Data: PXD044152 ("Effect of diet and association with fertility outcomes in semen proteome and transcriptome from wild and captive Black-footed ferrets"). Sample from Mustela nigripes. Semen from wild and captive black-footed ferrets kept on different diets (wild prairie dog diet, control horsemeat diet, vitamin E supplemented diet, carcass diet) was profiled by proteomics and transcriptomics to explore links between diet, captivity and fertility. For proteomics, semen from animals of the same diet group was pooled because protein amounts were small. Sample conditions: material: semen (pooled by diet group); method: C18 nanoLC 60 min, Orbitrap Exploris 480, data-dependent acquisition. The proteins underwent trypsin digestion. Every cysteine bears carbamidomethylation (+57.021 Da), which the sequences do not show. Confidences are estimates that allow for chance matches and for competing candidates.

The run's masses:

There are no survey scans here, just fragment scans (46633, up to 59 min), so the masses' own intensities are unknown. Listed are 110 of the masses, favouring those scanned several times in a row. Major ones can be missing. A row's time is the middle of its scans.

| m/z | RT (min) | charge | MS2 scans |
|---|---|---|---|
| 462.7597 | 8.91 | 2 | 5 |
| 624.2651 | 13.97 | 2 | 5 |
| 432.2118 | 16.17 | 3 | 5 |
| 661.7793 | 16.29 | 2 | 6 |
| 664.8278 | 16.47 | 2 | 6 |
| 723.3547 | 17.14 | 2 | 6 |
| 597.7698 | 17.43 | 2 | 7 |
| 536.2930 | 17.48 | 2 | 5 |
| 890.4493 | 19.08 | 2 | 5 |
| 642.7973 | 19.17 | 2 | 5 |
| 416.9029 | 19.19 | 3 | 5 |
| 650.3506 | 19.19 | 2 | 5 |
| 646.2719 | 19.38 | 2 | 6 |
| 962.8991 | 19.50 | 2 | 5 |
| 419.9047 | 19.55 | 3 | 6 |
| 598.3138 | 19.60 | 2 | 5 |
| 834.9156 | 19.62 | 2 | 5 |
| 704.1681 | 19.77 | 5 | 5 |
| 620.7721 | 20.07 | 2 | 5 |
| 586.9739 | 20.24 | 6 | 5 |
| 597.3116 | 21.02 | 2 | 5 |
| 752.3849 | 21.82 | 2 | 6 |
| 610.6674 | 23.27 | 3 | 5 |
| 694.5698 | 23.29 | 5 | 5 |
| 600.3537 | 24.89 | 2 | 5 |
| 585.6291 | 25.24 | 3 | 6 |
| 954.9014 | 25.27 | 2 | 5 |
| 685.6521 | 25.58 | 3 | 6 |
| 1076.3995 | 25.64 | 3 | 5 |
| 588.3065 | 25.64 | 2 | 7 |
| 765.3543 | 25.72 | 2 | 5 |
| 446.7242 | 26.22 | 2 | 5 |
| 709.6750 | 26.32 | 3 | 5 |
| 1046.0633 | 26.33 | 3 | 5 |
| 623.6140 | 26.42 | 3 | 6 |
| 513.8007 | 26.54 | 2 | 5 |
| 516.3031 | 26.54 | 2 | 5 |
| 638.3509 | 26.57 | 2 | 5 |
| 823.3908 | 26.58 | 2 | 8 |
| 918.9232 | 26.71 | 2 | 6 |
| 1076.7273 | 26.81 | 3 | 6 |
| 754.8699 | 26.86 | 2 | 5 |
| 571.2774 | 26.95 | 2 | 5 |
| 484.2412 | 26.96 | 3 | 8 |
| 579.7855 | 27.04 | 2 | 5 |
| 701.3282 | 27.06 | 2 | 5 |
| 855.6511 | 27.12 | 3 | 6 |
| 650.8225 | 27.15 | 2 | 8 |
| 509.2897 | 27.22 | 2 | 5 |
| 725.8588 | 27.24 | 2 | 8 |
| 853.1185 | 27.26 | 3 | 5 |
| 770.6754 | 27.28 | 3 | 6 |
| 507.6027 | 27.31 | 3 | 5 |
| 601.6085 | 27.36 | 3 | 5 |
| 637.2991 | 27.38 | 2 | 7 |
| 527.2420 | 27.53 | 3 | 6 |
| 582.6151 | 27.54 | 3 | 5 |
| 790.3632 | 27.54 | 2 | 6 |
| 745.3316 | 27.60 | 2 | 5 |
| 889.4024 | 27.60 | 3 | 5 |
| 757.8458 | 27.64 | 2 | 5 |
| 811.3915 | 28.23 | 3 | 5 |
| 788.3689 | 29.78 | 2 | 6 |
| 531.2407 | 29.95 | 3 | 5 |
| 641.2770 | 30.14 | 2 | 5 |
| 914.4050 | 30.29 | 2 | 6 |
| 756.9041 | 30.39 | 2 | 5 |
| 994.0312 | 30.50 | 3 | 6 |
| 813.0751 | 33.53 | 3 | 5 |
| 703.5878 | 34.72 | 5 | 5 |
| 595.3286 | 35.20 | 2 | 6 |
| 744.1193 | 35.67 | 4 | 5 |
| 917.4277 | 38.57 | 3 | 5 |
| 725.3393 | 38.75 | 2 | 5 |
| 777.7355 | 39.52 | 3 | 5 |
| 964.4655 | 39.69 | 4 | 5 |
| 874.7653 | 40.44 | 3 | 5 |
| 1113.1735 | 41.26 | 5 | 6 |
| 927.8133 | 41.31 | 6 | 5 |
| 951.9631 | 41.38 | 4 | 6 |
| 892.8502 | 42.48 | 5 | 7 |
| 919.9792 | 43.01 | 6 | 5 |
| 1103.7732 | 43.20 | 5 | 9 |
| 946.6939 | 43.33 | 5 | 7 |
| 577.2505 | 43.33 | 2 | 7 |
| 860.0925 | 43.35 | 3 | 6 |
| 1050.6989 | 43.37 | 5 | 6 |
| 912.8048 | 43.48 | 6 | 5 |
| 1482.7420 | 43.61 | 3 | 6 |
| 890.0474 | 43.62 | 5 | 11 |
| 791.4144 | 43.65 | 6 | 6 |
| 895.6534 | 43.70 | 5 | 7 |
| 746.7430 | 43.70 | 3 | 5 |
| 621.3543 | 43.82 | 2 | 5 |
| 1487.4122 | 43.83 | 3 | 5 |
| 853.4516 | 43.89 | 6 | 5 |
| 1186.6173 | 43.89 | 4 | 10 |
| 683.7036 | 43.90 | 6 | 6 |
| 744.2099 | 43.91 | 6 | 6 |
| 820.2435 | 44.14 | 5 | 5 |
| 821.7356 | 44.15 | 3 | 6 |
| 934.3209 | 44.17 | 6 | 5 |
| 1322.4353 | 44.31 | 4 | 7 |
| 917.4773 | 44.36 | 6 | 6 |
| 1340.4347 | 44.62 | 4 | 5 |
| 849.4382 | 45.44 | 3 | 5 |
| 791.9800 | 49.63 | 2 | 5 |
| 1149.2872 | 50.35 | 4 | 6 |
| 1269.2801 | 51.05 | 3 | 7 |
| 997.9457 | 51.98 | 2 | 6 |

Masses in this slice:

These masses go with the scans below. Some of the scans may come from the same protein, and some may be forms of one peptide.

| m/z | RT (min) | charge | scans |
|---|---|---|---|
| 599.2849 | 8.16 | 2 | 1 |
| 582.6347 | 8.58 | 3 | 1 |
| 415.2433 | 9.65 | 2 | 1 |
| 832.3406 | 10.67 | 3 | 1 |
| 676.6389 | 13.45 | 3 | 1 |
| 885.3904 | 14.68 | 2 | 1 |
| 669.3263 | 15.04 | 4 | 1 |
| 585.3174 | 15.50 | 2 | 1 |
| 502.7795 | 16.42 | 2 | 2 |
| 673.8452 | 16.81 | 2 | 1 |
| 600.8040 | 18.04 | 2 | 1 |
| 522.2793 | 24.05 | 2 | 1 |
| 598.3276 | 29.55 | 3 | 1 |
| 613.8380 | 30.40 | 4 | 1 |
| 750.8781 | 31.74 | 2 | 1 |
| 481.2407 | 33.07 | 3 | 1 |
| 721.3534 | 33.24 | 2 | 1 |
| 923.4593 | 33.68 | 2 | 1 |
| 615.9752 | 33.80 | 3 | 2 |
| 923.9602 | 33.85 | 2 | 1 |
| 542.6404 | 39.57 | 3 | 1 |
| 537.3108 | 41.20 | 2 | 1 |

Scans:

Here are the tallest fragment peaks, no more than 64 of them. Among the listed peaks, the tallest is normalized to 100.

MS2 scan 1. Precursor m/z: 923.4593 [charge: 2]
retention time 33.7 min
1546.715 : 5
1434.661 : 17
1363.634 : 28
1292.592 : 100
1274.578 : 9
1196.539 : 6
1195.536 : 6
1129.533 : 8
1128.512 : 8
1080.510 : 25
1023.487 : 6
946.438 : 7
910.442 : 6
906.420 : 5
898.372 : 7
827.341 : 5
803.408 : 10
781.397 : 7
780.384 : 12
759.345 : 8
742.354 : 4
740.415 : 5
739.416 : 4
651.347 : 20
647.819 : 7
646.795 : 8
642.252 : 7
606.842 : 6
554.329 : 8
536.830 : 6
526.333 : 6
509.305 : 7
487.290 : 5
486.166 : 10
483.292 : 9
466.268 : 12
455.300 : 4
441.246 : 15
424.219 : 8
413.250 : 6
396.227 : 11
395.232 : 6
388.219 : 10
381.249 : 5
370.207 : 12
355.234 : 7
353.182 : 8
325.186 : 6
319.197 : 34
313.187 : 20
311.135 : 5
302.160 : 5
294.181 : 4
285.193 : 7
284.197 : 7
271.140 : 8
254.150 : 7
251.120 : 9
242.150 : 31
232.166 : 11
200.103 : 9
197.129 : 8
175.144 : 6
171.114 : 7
Peak labels:
y2 +FK: 294.181
y3 +T: 395.232
y4 +A: 466.268
y6 +GQ: 651.347
y7 +E: 780.384
y9 +GW: 1023.487
y10 +G: 1080.510
y11 +D: 1195.536
y12 +P: 1292.592
y12++: 646.795
y13 +A: 1363.634
y14 +A: 1434.661
b2 +GI: 171.114
b3 +I: 284.197
b5 +QA: 483.292
b6 +A: 554.329
y12-H2O: 1274.578
a5: 455.300
a6: 526.333
int QA: 200.103
int IQ: 242.150
int QAA: 271.140
int IQA: 313.187
int IIQ: 355.234
int PDGGWE: 642.252
y11 M+1: 1196.539
Candidates: {"GIIQAAPDGGWEGQATFK": "very high, 99%"}
Source protein: LOW QUALITY PROTEIN: postacrosomal sheath WW domain-binding protein (WBP2NL, A0A8U0SBL0, Mustela putorius)

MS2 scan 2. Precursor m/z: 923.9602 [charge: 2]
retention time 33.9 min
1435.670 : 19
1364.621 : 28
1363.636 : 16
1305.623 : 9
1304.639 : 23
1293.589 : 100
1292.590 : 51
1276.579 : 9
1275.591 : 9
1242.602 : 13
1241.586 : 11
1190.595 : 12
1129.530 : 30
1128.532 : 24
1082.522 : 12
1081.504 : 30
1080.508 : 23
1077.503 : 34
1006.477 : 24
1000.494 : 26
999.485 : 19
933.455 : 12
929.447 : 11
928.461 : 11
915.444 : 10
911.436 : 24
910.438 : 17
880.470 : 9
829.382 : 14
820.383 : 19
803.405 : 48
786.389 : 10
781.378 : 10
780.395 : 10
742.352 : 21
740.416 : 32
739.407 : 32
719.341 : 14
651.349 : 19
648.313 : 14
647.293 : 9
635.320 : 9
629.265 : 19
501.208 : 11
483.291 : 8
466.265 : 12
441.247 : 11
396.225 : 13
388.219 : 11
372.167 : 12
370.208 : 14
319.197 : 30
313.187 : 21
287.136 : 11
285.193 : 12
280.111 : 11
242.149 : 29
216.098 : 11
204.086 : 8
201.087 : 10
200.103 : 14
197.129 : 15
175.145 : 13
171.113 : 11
Peak labels:
y4: 466.265
y6 +GQ: 651.349
y7 +E: 780.395
y10 +GGW: 1080.508
y12 +PD: 1292.590
y13 +A: 1363.636
b2 +GI: 171.113
b5 +IQA: 483.291
y9-NH3: 1006.477
y10 M+1: 1081.504
y12 M+1: 1293.589
Candidates: {"GIIQAAPDGGWEGQATFK picked at isotope +1": "high, 90%"}
Source protein: LOW QUALITY PROTEIN: postacrosomal sheath WW domain-binding protein (WBP2NL, A0A8U0SBL0, Mustela putorius)

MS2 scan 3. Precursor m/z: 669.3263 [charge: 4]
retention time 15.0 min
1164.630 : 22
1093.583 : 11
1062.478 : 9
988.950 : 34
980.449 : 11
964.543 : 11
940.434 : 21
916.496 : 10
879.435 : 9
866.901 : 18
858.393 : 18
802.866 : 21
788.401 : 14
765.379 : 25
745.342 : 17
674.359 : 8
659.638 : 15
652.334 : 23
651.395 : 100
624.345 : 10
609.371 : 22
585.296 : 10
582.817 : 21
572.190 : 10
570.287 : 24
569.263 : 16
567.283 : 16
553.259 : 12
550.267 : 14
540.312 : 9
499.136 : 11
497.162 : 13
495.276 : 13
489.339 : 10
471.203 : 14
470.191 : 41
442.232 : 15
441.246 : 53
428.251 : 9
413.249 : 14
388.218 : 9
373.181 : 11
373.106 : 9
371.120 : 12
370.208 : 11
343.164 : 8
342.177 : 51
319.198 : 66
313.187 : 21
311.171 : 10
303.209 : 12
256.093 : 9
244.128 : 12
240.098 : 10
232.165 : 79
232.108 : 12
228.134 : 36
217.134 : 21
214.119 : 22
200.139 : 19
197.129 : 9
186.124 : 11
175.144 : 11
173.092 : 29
Peak labels:
y2 +RK: 303.209
y5 +QQD: 674.359
y6 +N: 788.401
y7 +K: 916.496
y12++: 745.342
y13++ +D: 802.866
y14++ +Q: 866.901
y15++ +F: 940.434
y16++ +P: 988.950
y16+++: 659.638
b3 +QQL: 370.208
b5 +QS: 585.296
y14-NH3++: 858.393
y16-NH3++: 980.449
b2-NH3: 240.098
b5-H2O: 567.283
Candidates: {"QQLQSIPFQDSQDQDKNQQDRK": "very high, 99%"}
Source protein: Membrane-spanning 4-domains subfamily A member 14 (MS4A14, A0A8U0N6J8, Mustela putorius)
Probably co-isolated: TAAENDFVTLKK, 2+, precursor 668.86. Ions: b2 173.092, b3 244.128, y4 489.339, y8 964.543, y9 1093.583, y10 1164.630

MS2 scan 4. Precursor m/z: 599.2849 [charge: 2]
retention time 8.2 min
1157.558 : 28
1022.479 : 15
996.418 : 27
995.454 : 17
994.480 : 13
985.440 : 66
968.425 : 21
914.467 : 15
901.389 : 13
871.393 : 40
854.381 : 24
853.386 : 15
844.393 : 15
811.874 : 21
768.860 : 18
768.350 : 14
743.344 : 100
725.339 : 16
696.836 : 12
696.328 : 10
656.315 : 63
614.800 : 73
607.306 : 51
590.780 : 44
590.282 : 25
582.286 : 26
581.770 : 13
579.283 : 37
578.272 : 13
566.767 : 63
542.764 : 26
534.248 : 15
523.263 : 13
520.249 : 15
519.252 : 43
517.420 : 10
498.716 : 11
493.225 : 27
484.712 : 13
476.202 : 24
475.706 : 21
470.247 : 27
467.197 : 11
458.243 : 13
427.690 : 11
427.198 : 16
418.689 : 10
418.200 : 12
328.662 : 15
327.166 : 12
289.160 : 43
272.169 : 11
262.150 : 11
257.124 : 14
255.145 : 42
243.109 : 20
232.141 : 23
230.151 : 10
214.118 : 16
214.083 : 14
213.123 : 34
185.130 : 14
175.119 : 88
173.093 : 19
Peak labels:
y1 +R: 175.119
y2 +N: 289.160
y3 +E: 418.200
y4 +T: 519.252
y5 +H: 656.315
y5++: 328.662
y6 +S: 743.344
y7 +Q: 871.393
y8 +N: 985.440
y8++: 493.225
y9++ +V: 542.764
b2 +[+42.0106]-AV: 213.123
b3 +N: 327.166
y6-H2O: 725.339
y7-H2O: 853.386
y7-NH3: 854.381
y7-H2O++: 427.198
y7-NH3++: 427.690
y8-NH3: 968.425
y8-NH3++: 484.712
y9-NH3++: 534.248
a2: 185.130
prec-H2O++: 590.282
prec-NH3++: 590.780
int VN: 214.118
int NQ: 243.109
int NQSH: 467.197
Candidates: {"[+42.0106]-AVNQSHTENR": "very high, 99%"}
Source protein: LOW QUALITY PROTEIN: postacrosomal sheath WW domain-binding protein (WBP2NL, A0A8U0SBL0, Mustela putorius)

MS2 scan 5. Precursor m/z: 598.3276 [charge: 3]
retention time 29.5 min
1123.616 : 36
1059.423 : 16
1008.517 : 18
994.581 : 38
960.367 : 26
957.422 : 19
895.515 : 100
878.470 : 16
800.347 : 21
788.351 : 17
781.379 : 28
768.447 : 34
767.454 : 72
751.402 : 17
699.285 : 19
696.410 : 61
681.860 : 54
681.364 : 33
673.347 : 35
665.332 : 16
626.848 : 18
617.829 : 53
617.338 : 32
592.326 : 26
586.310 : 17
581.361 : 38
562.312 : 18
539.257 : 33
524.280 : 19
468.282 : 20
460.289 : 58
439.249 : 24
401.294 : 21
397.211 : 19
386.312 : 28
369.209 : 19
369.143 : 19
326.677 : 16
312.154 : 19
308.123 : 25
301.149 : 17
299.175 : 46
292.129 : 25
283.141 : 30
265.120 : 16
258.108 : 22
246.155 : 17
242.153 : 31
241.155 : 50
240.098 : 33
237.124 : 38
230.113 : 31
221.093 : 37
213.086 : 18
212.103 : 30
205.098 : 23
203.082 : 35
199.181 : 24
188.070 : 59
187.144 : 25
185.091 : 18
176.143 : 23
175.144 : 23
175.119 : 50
Peak labels:
y1 +R: 175.119
y4 +AIT: 460.289
y5++ +H: 299.175
y6 +V: 696.410
y7 +A: 767.454
y8 +Q: 895.515
y9 +V: 994.581
y10 +E: 1123.616
y10++: 562.312
b2 +QT: 230.113
b3 +A: 301.149
y8-NH3: 878.470
y8-H2O++: 439.249
y11-H2O++: 617.338
y11-NH3++: 617.829
y12-H2O++: 681.364
y12-NH3++: 681.860
b2-H2O: 212.103
b2-NH3: 213.086
b3-H2O: 283.141
b4-NH3: 397.211
b5-H2O: 524.280
b7-H2O: 781.379
b9-H2O: 1008.517
prec-H2O+++: 592.326
int QE-H2O: 240.098
int QE: 258.108
Candidates: {"QTALQQEVQAVHAITR": "very high, 99%"}
Source protein: Membrane-spanning 4-domains subfamily A member 14 (MS4A14, A0A8U0N6J8, Mustela putorius)

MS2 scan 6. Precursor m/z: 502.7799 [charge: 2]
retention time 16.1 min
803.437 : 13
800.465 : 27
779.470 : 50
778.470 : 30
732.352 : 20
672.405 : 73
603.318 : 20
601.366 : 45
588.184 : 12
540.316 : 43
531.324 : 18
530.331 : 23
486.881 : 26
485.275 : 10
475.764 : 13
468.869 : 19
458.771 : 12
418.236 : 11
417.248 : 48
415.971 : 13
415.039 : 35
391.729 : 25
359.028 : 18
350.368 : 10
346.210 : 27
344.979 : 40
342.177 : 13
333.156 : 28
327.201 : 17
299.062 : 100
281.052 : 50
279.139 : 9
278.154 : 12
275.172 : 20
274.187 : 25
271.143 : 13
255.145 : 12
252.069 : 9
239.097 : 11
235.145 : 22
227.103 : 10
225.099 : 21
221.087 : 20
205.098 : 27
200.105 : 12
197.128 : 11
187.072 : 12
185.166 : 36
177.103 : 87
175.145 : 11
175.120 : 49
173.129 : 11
Peak labels:
y3 +GAK: 275.172
y4 +A: 346.210
y5 +A: 417.248
y6 +I: 530.331
y7 +A: 601.366
y8 +A: 672.405
y9 +Q: 800.465
b2 +GF: 205.098
b3 +Q: 333.156
a2: 177.103
int AAG: 200.105
int QAA: 271.143
Candidates: {"GFQAAIAAGAK": "very high, 99%"}
Source protein: Hydroxymethylglutaryl-CoA lyase, mitochondrial (HMGCL, A0A8U0MHB7, Mustela putorius)

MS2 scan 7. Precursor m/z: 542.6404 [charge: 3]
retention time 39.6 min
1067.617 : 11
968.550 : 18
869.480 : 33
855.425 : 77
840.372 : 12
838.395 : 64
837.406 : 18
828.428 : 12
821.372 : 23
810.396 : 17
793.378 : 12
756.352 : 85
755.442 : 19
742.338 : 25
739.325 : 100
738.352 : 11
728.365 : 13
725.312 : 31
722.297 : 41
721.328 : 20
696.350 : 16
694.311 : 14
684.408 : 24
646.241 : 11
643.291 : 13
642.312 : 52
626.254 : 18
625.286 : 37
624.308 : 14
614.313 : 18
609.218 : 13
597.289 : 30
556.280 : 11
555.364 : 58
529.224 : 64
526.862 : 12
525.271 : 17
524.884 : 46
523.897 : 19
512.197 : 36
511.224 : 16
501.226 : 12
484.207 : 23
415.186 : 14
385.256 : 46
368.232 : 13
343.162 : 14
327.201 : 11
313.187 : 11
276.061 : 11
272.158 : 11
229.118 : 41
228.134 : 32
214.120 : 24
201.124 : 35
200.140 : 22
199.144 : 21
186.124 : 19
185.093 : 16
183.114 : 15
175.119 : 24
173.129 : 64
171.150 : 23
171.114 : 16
Peak labels:
y1 +R: 175.119
y3 +PI: 385.256
y5 +GI: 555.364
y6 +E: 684.408
y7 +A: 755.442
y8 +N: 869.480
y9 +V: 968.550
y10 +V: 1067.617
b4: 327.201
y3-NH3: 368.232
Candidates: {"GVIGTMVVNAEGIPIR": "very high, 99%"}
Source protein: Dynein light chain roadblock (DYNLRB2, M3YEF3, Mustela putorius)

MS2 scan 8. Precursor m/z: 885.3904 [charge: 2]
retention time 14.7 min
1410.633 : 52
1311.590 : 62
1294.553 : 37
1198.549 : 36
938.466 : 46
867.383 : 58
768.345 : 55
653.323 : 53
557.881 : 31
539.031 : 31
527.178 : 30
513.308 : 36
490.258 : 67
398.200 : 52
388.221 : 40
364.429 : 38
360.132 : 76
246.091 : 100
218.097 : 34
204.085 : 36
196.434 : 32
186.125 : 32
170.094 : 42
Peak labels:
y4: 490.258
y5 +Y: 653.323
y6 +D: 768.345
y8 +GI: 938.466
y12: 1311.590
y13 +V: 1410.633
b2 +NM: 246.091
b3 +N: 360.132
y12-NH3: 1294.553
a2: 218.097
Candidates: {"NMNVNSGDGIDYSQQK": "high, 90%"}
Source protein: Parkin coregulated gene protein isoform X1 (PACRG, A0A8U0S7W6, Mustela putorius)

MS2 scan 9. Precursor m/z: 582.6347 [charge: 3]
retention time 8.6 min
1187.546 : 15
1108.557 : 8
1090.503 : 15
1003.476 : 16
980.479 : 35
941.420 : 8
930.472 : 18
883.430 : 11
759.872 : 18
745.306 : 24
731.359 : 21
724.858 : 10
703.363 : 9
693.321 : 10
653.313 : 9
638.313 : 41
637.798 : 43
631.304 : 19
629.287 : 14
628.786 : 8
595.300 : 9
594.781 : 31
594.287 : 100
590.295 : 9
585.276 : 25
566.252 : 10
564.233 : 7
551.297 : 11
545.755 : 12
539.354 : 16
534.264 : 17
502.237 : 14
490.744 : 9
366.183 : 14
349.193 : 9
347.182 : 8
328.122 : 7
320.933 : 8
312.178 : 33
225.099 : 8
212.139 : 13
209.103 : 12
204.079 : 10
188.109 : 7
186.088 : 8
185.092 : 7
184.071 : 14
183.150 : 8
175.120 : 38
Peak labels:
y1 +R: 175.120
y5: 551.297
y9: 883.430
y10 +P: 980.479
y10++: 490.744
y15++: 759.872
y5-NH3: 534.264
Candidates: {"KVAHSDKPGSTSAASFR": "high, 90%"}
Source protein: Vesicle-associated membrane protein-associated protein A (VAPA, A0A8U0SQX3, Mustela putorius)

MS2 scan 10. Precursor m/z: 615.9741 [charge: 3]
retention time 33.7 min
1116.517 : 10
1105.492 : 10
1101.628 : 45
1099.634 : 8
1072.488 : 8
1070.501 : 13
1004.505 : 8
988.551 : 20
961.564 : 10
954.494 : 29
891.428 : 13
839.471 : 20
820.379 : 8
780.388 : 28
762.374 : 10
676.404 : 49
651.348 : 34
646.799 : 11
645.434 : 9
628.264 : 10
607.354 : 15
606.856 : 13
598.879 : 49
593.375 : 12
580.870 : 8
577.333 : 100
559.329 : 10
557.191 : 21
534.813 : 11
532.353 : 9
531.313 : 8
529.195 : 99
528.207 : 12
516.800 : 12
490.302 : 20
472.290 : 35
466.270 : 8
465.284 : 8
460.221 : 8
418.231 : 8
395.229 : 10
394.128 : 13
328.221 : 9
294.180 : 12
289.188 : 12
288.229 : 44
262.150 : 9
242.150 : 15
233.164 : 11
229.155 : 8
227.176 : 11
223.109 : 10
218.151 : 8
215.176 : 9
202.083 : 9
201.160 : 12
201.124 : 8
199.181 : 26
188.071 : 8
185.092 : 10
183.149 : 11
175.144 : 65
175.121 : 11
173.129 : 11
Same neutral mass as scan 1, in a different charge state and at about the same time. Shared peaks include that scan's y2, y3, y4, y6, y7 and y12++.
Peak labels:
y2 +FK: 294.180
y3 +T: 395.229
y4 +A: 466.270
y6 +GQ: 651.348
y7 +E: 780.388
y12++: 646.799
y7-H2O: 762.374
b5-H2O: 465.284
Candidates: {"GIIQAAPDGGWEGQATFK": "high, 90%"}
Source protein: LOW QUALITY PROTEIN: postacrosomal sheath WW domain-binding protein (WBP2NL, A0A8U0SBL0, Mustela putorius)

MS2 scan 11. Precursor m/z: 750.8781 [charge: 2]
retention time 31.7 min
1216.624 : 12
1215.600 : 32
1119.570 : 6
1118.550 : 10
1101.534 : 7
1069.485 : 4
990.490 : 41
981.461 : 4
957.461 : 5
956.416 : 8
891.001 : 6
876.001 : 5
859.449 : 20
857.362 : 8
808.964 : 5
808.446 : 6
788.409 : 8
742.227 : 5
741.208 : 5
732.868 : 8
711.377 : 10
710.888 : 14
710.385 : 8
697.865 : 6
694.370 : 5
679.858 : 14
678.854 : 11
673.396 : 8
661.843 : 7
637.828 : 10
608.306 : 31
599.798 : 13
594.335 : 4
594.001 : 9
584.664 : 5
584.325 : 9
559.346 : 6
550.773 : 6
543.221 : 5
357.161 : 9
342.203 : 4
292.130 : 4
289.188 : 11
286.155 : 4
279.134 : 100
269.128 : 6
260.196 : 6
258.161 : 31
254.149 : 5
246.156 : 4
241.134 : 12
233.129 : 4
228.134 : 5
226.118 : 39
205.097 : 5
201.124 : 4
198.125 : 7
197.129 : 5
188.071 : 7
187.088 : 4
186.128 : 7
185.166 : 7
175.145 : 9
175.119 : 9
Peak labels:
y2 +LK: 260.196
y5 +AEV: 559.346
y7 +DN: 788.409
y8 +A: 859.449
y9 +M: 990.490
y10 +Q: 1118.550
y11 +P: 1215.600
y11++: 608.306
b2 +WV: 286.155
y10-NH3: 1101.534
y10-H2O++: 550.773
y11-NH3++: 599.798
a2: 258.161
int EVL: 342.203
int PQM: 357.161
int PQMAD: 543.221
Candidates: {"WVPQMADNAEVLK": "very high, 99%"}
Source protein: Hydroxymethylglutaryl-CoA lyase, mitochondrial (HMGCL, A0A8U0MHB7, Mustela putorius)

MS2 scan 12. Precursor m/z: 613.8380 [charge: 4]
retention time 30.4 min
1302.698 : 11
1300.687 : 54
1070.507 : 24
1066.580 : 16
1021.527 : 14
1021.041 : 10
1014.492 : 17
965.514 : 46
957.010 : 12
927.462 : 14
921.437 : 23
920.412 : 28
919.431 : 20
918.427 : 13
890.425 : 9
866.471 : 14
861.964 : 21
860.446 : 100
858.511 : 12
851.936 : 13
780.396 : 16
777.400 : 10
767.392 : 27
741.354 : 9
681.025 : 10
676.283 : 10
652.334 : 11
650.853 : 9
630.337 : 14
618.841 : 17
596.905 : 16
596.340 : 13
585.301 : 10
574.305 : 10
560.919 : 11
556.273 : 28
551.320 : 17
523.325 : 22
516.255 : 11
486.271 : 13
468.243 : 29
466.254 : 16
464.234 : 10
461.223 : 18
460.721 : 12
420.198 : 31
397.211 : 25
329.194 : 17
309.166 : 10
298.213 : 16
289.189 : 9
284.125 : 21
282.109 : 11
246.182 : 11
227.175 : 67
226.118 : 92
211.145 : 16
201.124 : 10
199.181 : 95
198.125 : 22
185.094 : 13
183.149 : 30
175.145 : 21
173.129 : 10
Peak labels:
y2 +VK: 246.182
y5 +GFT: 551.320
y7 +SE: 767.392
y8 +V: 866.471
y10 +SL: 1066.580
y12 +PH: 1300.687
y12++: 650.853
y16++: 860.446
y18++ +PL: 965.514
b2 +LL: 227.175
b3 +A: 298.213
b5 +PQ: 523.325
y16-NH3++: 851.936
y18-NH3++: 957.010
y19-NH3++: 1021.041
a2: 199.181
int PGHQ: 420.198
int PLPGHQ: 630.337
Candidates: {"LLAPQPLPGHQPHSLVSEGFTVK": "high, 90%"}
Source protein: Parkin coregulated gene protein isoform X1 (PACRG, A0A8U0S7W6, Mustela putorius)

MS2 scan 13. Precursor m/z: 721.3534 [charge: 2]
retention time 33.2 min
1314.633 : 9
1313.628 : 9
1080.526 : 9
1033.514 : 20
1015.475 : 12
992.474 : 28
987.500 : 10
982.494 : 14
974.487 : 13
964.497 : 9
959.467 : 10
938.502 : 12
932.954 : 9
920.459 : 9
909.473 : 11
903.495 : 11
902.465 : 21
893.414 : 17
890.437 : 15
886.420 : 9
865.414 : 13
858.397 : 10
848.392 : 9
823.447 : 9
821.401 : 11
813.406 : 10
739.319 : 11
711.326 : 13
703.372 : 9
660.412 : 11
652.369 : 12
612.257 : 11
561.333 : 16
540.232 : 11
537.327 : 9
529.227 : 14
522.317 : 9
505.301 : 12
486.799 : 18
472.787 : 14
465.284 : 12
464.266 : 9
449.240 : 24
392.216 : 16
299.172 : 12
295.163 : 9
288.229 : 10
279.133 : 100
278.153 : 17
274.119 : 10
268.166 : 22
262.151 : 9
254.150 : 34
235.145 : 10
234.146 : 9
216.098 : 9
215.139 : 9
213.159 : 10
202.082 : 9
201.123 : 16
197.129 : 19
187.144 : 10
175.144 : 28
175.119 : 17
Peak labels:
y2 +MK: 278.153
y4 +MM: 540.232
y6 +AQ: 739.319
y12: 1313.628
b7: 703.372
b9 +AQ: 902.465
b10 +M: 1033.514
y12 M+1: 1314.633
Candidates: {"KGGAIEFAQMMMK": "high, 90%"}
Source protein: LOW QUALITY PROTEIN: postacrosomal sheath WW domain-binding protein (WBP2NL, A0A8U0SBL0, Mustela putorius)

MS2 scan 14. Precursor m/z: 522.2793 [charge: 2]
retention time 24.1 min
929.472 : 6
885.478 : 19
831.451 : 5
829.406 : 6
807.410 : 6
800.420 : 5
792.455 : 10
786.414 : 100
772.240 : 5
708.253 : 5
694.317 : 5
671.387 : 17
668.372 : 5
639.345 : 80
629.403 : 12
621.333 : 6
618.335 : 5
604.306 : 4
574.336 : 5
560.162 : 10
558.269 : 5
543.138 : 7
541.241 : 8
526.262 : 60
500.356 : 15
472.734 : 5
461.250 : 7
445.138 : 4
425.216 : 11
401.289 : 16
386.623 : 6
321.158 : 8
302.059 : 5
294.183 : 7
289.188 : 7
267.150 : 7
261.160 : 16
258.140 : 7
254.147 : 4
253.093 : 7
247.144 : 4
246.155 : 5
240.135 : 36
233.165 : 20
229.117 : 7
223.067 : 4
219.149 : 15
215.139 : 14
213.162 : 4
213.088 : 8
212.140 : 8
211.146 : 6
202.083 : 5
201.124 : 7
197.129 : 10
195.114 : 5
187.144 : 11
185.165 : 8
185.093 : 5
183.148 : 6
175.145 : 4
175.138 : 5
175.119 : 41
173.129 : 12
Peak labels:
y1 +R: 175.119
y3 +SY: 425.216
y4 +T: 526.262
y5 +L: 639.345
y6 +F: 786.414
y7 +V: 885.478
b3 +GTV: 258.140
y2-NH3: 321.158
y5-H2O: 621.333
b3-H2O: 240.135
int TV-CO: 173.129
int LT-CO: 187.144
int LT-H2O: 197.129
int TV: 201.124
int LT: 215.139
int VF-CO: 219.149
int FL-CO: 233.165
int VF: 247.144
int FL: 261.160
Candidates: {"GTVFLTSYR": "very high, 99%"}
Source protein: LOW QUALITY PROTEIN: postacrosomal sheath WW domain-binding protein (WBP2NL, A0A8U0SBL0, Mustela putorius)
Probably co-isolated: CM[+15.9949]HDPDYEVLLR, 3+, precursor 521.90. Ions: y3 401.289, y4 500.356, b4 560.162, b6 772.240

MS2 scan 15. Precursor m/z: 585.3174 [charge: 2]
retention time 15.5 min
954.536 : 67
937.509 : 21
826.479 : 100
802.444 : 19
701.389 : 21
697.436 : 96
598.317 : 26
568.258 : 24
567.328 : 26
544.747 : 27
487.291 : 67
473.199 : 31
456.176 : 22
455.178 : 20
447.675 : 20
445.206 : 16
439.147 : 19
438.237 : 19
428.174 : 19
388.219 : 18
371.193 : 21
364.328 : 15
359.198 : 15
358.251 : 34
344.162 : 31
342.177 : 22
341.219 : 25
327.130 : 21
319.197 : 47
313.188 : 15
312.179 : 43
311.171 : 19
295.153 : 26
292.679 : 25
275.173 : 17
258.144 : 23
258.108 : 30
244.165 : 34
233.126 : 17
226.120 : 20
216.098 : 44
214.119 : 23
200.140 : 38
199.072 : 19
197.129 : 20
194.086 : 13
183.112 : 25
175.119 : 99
Peak labels:
y1 +R: 175.119
y5++: 292.679
y6 +I: 697.436
y7 +E: 826.479
y8 +Q: 954.536
b2 +TN: 216.098
b4 +QE: 473.199
y5-NH3: 567.328
y8-NH3: 937.509
b2-NH3: 199.072
b3-NH3: 327.130
b4-NH3: 456.176
a4: 445.206
int PV: 197.129
int VN: 214.119
int QE: 258.108
int PVN: 311.171
int VNV: 313.188
int QEI: 371.193
Candidates: {"TNQEIPVNVR": "very high, 99%"}
Source protein: Cytosolic non-specific dipeptidase (CNDP2, M3YYX1, Mustela putorius)

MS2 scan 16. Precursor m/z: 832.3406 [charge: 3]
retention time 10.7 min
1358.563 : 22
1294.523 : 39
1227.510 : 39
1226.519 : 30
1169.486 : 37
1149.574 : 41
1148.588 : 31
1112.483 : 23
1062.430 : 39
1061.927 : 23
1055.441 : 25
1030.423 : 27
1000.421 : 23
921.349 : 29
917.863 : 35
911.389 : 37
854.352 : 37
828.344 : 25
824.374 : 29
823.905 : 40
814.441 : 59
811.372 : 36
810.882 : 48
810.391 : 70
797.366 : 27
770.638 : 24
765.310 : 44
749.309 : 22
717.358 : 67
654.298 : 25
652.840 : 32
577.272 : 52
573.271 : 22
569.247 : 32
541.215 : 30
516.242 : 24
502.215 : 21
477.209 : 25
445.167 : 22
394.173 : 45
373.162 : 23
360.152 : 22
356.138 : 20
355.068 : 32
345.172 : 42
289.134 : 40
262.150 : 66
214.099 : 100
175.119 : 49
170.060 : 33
Peak labels: -
Candidates: no reliable match

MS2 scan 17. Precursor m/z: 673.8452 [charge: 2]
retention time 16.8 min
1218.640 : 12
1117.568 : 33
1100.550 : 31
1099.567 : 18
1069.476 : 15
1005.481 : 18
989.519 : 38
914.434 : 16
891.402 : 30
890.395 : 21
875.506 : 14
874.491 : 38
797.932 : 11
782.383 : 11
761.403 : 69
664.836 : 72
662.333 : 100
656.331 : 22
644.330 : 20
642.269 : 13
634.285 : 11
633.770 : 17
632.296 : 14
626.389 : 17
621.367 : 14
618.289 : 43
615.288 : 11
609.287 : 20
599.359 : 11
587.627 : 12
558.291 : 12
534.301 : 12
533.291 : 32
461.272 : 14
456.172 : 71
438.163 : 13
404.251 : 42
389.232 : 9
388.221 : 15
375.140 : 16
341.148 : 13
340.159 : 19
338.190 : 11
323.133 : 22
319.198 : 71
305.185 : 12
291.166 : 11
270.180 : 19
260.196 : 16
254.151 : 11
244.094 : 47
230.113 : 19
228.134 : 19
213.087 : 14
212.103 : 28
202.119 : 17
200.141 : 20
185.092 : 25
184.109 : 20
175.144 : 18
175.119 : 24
Peak labels:
y2 +LK: 260.196
y4 +GS: 404.251
y5 +E: 533.291
y6 +E: 662.333
y7 +V: 761.403
y8 +L: 874.491
y9 +D: 989.519
y10 +Q: 1117.568
y11 +T: 1218.640
b2 +QT: 230.113
y6-H2O: 644.330
y10-H2O: 1099.567
y10-NH3: 1100.550
b2-H2O: 212.103
b2-NH3: 213.087
b3-H2O: 340.159
b3-NH3: 341.148
b4-NH3: 456.172
b10-H2O: 1069.476
a2: 202.119
prec-H2O++: 664.836
int QD: 244.094
Candidates: {"QTQDLVEEGSLK": "very high, 99%"}
Source protein: Membrane-spanning 4-domains subfamily A member 14 (MS4A14, A0A8U0N6J8, Mustela putorius)

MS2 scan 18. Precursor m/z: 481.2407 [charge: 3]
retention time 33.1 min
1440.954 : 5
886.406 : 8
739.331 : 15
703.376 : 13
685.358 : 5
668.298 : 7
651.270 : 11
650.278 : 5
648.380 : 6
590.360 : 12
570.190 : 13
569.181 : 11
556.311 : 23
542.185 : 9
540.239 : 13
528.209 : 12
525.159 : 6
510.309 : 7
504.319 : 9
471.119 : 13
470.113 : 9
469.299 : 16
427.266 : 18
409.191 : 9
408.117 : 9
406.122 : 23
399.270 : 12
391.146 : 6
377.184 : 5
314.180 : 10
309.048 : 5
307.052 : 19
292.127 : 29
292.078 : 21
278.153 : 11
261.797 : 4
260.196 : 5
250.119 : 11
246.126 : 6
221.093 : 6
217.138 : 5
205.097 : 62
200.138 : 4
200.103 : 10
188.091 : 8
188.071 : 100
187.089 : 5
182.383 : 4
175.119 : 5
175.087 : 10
The same neutral mass as scan 13, at another charge and at about the same time. The peaks in common include scan 13's b7, y2, y4 and y6.
Peak labels:
y2 +MK: 278.153
y3 +M: 409.191
y3++: 205.097
y4 +M: 540.239
y5 +Q: 668.298
y6 +A: 739.331
y7 +F: 886.406
b4: 314.180
b5 +I: 427.266
b6 +E: 556.311
b7 +F: 703.376
y5-NH3: 651.270
b7-H2O: 685.358
a5: 399.270
int QMM: 391.146
Candidates: {"KGGAIEFAQMMMK": "high, 90%"}
Source protein: LOW QUALITY PROTEIN: postacrosomal sheath WW domain-binding protein (WBP2NL, A0A8U0SBL0, Mustela putorius)

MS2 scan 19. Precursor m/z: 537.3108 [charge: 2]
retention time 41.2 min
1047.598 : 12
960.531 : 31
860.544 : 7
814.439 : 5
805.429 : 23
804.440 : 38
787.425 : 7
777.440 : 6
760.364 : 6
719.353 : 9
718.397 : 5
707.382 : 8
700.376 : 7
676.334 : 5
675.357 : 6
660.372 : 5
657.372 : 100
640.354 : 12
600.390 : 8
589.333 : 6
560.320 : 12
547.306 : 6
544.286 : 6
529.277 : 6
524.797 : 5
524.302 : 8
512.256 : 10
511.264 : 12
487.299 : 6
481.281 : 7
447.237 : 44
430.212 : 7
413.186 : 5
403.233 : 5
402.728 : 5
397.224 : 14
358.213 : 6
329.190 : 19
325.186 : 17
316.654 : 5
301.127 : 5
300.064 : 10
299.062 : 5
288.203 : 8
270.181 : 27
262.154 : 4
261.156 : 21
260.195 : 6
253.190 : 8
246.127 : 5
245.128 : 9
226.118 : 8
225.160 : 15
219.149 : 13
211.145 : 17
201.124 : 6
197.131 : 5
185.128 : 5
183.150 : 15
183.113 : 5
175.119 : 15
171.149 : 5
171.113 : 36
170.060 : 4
Peak labels:
y2 +NK: 261.156
y3 +W: 447.237
y4 +L: 560.320
y5 +P: 657.372
y5++: 329.190
y6 +F: 804.440
y6++: 402.728
y8 +GV: 960.531
b2 +IG: 171.113
b3 +V: 270.181
y3-NH3: 430.212
int PL-CO: 183.150
int PL: 211.145
int FP: 245.128
int WN: 301.127
int FPL: 358.213
int PLW: 397.224
int PLWN: 511.264
y6++ M+1: 403.233
Candidates: {"IGVFPLWNK": "very high, 99%"}
Source protein: Uncharacterized protein LOC123393961 (LOC123393961, A0A8U0SI31, Mustela putorius)

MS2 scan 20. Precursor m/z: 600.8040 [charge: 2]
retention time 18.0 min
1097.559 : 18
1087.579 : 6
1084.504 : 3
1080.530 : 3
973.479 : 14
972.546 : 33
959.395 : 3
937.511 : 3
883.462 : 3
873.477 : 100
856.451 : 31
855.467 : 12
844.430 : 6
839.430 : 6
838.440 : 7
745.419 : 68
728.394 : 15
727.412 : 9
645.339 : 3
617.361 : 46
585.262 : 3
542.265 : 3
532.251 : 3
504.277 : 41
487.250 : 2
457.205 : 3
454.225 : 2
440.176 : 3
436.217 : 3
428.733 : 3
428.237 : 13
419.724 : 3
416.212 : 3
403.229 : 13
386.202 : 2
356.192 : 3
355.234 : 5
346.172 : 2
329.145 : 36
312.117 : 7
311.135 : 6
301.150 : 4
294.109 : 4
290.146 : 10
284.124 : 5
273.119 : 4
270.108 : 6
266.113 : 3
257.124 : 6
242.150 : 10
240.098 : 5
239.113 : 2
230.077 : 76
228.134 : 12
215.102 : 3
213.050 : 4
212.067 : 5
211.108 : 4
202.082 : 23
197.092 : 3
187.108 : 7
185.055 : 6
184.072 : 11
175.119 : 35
Peak labels:
y1 +R: 175.119
y4 +EMP: 532.251
y5 +L: 645.339
y7 +AQ: 844.430
y8 +E: 973.479
b2 +VQ: 228.134
y9-NH3: 1084.504
y9-H2O++: 542.265
b2-NH3: 211.108
Candidates: {"VQEAQLEMPR": "high, 90%"}
Source protein: Membrane-spanning 4-domains subfamily A member 14 (MS4A14, A0A8U0N6J8, Mustela putorius)
Probably co-isolated: NDVQQLTLDR, 2+, precursor 601.31. Ions: b2 230.077, y2 290.146, b3 329.145, y3 403.229, b4 457.205, y4 504.277, b5 585.262, y5 617.361, y6 745.419, y7 873.477, y8 972.546, y9 1087.579

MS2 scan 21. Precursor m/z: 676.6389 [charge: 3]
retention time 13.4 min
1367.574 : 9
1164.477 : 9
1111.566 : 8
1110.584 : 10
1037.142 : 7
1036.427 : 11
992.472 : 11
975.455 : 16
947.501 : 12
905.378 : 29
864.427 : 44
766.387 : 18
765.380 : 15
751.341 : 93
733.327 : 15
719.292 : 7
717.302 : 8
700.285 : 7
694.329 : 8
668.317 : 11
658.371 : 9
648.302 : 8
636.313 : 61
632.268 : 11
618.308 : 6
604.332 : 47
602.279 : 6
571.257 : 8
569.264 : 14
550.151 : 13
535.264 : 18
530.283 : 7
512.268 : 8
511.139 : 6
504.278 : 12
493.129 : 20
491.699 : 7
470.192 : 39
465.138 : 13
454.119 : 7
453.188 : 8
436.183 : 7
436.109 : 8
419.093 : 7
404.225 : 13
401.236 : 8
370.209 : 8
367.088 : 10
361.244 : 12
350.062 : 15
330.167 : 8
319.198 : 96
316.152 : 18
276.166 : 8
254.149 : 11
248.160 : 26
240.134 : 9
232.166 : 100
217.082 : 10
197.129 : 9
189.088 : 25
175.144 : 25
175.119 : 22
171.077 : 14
Peak labels:
y1 +R: 175.119
y2 +T: 276.166
y3 +Q: 404.225
y4 +M: 535.264
y5 +T: 636.313
y6 +D: 751.341
y7 +I: 864.427
y8 +Q: 992.472
y11 +EDM: 1367.574
b2 +ST: 189.088
b8: 905.378
b8++: 453.188
b9 +M: 1036.427
b10 +Q: 1164.477
y5-H2O: 618.308
y6-H2O: 733.327
y8-NH3: 975.455
b2-H2O: 171.077
int IDT: 330.167
Candidates: {"STDTQKEDMQIDTMQTR": "very high, 99%"}
Source protein: Membrane-spanning 4-domains subfamily A member 14 (MS4A14, A0A8U0N6J8, Mustela putorius)

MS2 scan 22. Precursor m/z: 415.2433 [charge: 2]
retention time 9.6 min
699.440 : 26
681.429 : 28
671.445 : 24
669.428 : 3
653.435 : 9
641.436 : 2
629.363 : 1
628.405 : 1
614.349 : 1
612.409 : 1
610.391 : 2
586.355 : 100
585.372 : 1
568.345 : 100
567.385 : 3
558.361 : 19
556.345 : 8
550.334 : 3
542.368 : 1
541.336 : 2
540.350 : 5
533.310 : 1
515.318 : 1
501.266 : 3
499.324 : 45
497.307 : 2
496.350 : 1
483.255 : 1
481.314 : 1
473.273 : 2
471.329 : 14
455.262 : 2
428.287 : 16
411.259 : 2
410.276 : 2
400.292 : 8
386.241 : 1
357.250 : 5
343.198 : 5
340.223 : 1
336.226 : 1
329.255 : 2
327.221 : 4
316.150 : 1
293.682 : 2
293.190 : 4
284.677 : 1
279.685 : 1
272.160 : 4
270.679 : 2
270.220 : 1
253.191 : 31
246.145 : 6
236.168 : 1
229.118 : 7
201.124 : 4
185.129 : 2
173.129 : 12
Peak labels:
y6: 629.363
b2 +TV: 201.124
b4 +PL: 411.259
a2: 173.129
Candidates: {"TVPLNASK": "moderate, 80%"}
Source protein: Vesicle-associated membrane protein-associated protein A (VAPA, A0A8U0SQX3, Mustela putorius), if the peptide is right

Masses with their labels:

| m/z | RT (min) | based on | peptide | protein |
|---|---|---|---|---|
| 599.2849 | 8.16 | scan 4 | [+42.0106]-AVNQSHTENR | WBP2NL |
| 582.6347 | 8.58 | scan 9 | KVAHSDKPGSTSAASFR | VAPA |
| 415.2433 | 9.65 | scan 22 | TVPLNASK (uncertain) | VAPA, if the peptide is right |
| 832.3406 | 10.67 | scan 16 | no label | - |
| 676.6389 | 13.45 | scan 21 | STDTQKEDMQIDTMQTR | MS4A14 |
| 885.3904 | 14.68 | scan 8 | NMNVNSGDGIDYSQQK | PACRG |
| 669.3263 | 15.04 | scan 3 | QQLQSIPFQDSQDQDKNQQDRK | MS4A14 |
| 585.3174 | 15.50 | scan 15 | TNQEIPVNVR | CNDP2 |
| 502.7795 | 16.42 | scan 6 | GFQAAIAAGAK | HMGCL |
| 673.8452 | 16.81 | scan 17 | QTQDLVEEGSLK | MS4A14 |
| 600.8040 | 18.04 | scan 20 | VQEAQLEMPR | MS4A14 |
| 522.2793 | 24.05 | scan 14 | GTVFLTSYR | WBP2NL |
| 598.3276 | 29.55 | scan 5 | QTALQQEVQAVHAITR | MS4A14 |
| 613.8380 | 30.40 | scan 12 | LLAPQPLPGHQPHSLVSEGFTVK | PACRG |
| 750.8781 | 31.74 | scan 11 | WVPQMADNAEVLK | HMGCL |
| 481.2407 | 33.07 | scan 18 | KGGAIEFAQMMMK | WBP2NL |
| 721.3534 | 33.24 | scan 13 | KGGAIEFAQMMMK | WBP2NL |
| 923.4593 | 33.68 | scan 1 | GIIQAAPDGGWEGQATFK | WBP2NL |
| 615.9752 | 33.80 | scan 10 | GIIQAAPDGGWEGQATFK | WBP2NL |
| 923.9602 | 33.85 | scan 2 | GIIQAAPDGGWEGQATFK picked at isotope +1 | WBP2NL |
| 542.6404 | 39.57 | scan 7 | GVIGTMVVNAEGIPIR | DYNLRB2 |
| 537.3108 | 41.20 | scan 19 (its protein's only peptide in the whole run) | IGVFPLWNK | Uncharacterized protein LOC123393961 (A0A8U0SI31) (rests on one peptide) |

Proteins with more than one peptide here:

- Scans 1, 2, 4, 10, 13, 14 and 18: 4 peptides of LOW QUALITY PROTEIN: postacrosomal sheath WW domain-binding protein (WBP2NL, A0A8U0SBL0, Mustela putorius). These scans cover residues 2-11, 49-57, 97-114 and 119-131 of its 258 residues.
- Scans 3, 5, 17, 20 and 21: 5 peptides of Membrane-spanning 4-domains subfamily A member 14 (MS4A14, A0A8U0N6J8, Mustela putorius). These scans cover residues 703-712 and 722-788 of its 875 residues.
- Scans 6 and 11: 2 peptides of Hydroxymethylglutaryl-CoA lyase, mitochondrial (HMGCL, A0A8U0MHB7, Mustela putorius). These scans cover residues 81-93 and 112-122 of its 325 residues.
- Scans 8 and 12: 2 peptides of Parkin coregulated gene protein isoform X1 (PACRG, A0A8U0S7W6, Mustela putorius). These scans cover residues 23-45 and 202-217 of its 257 residues.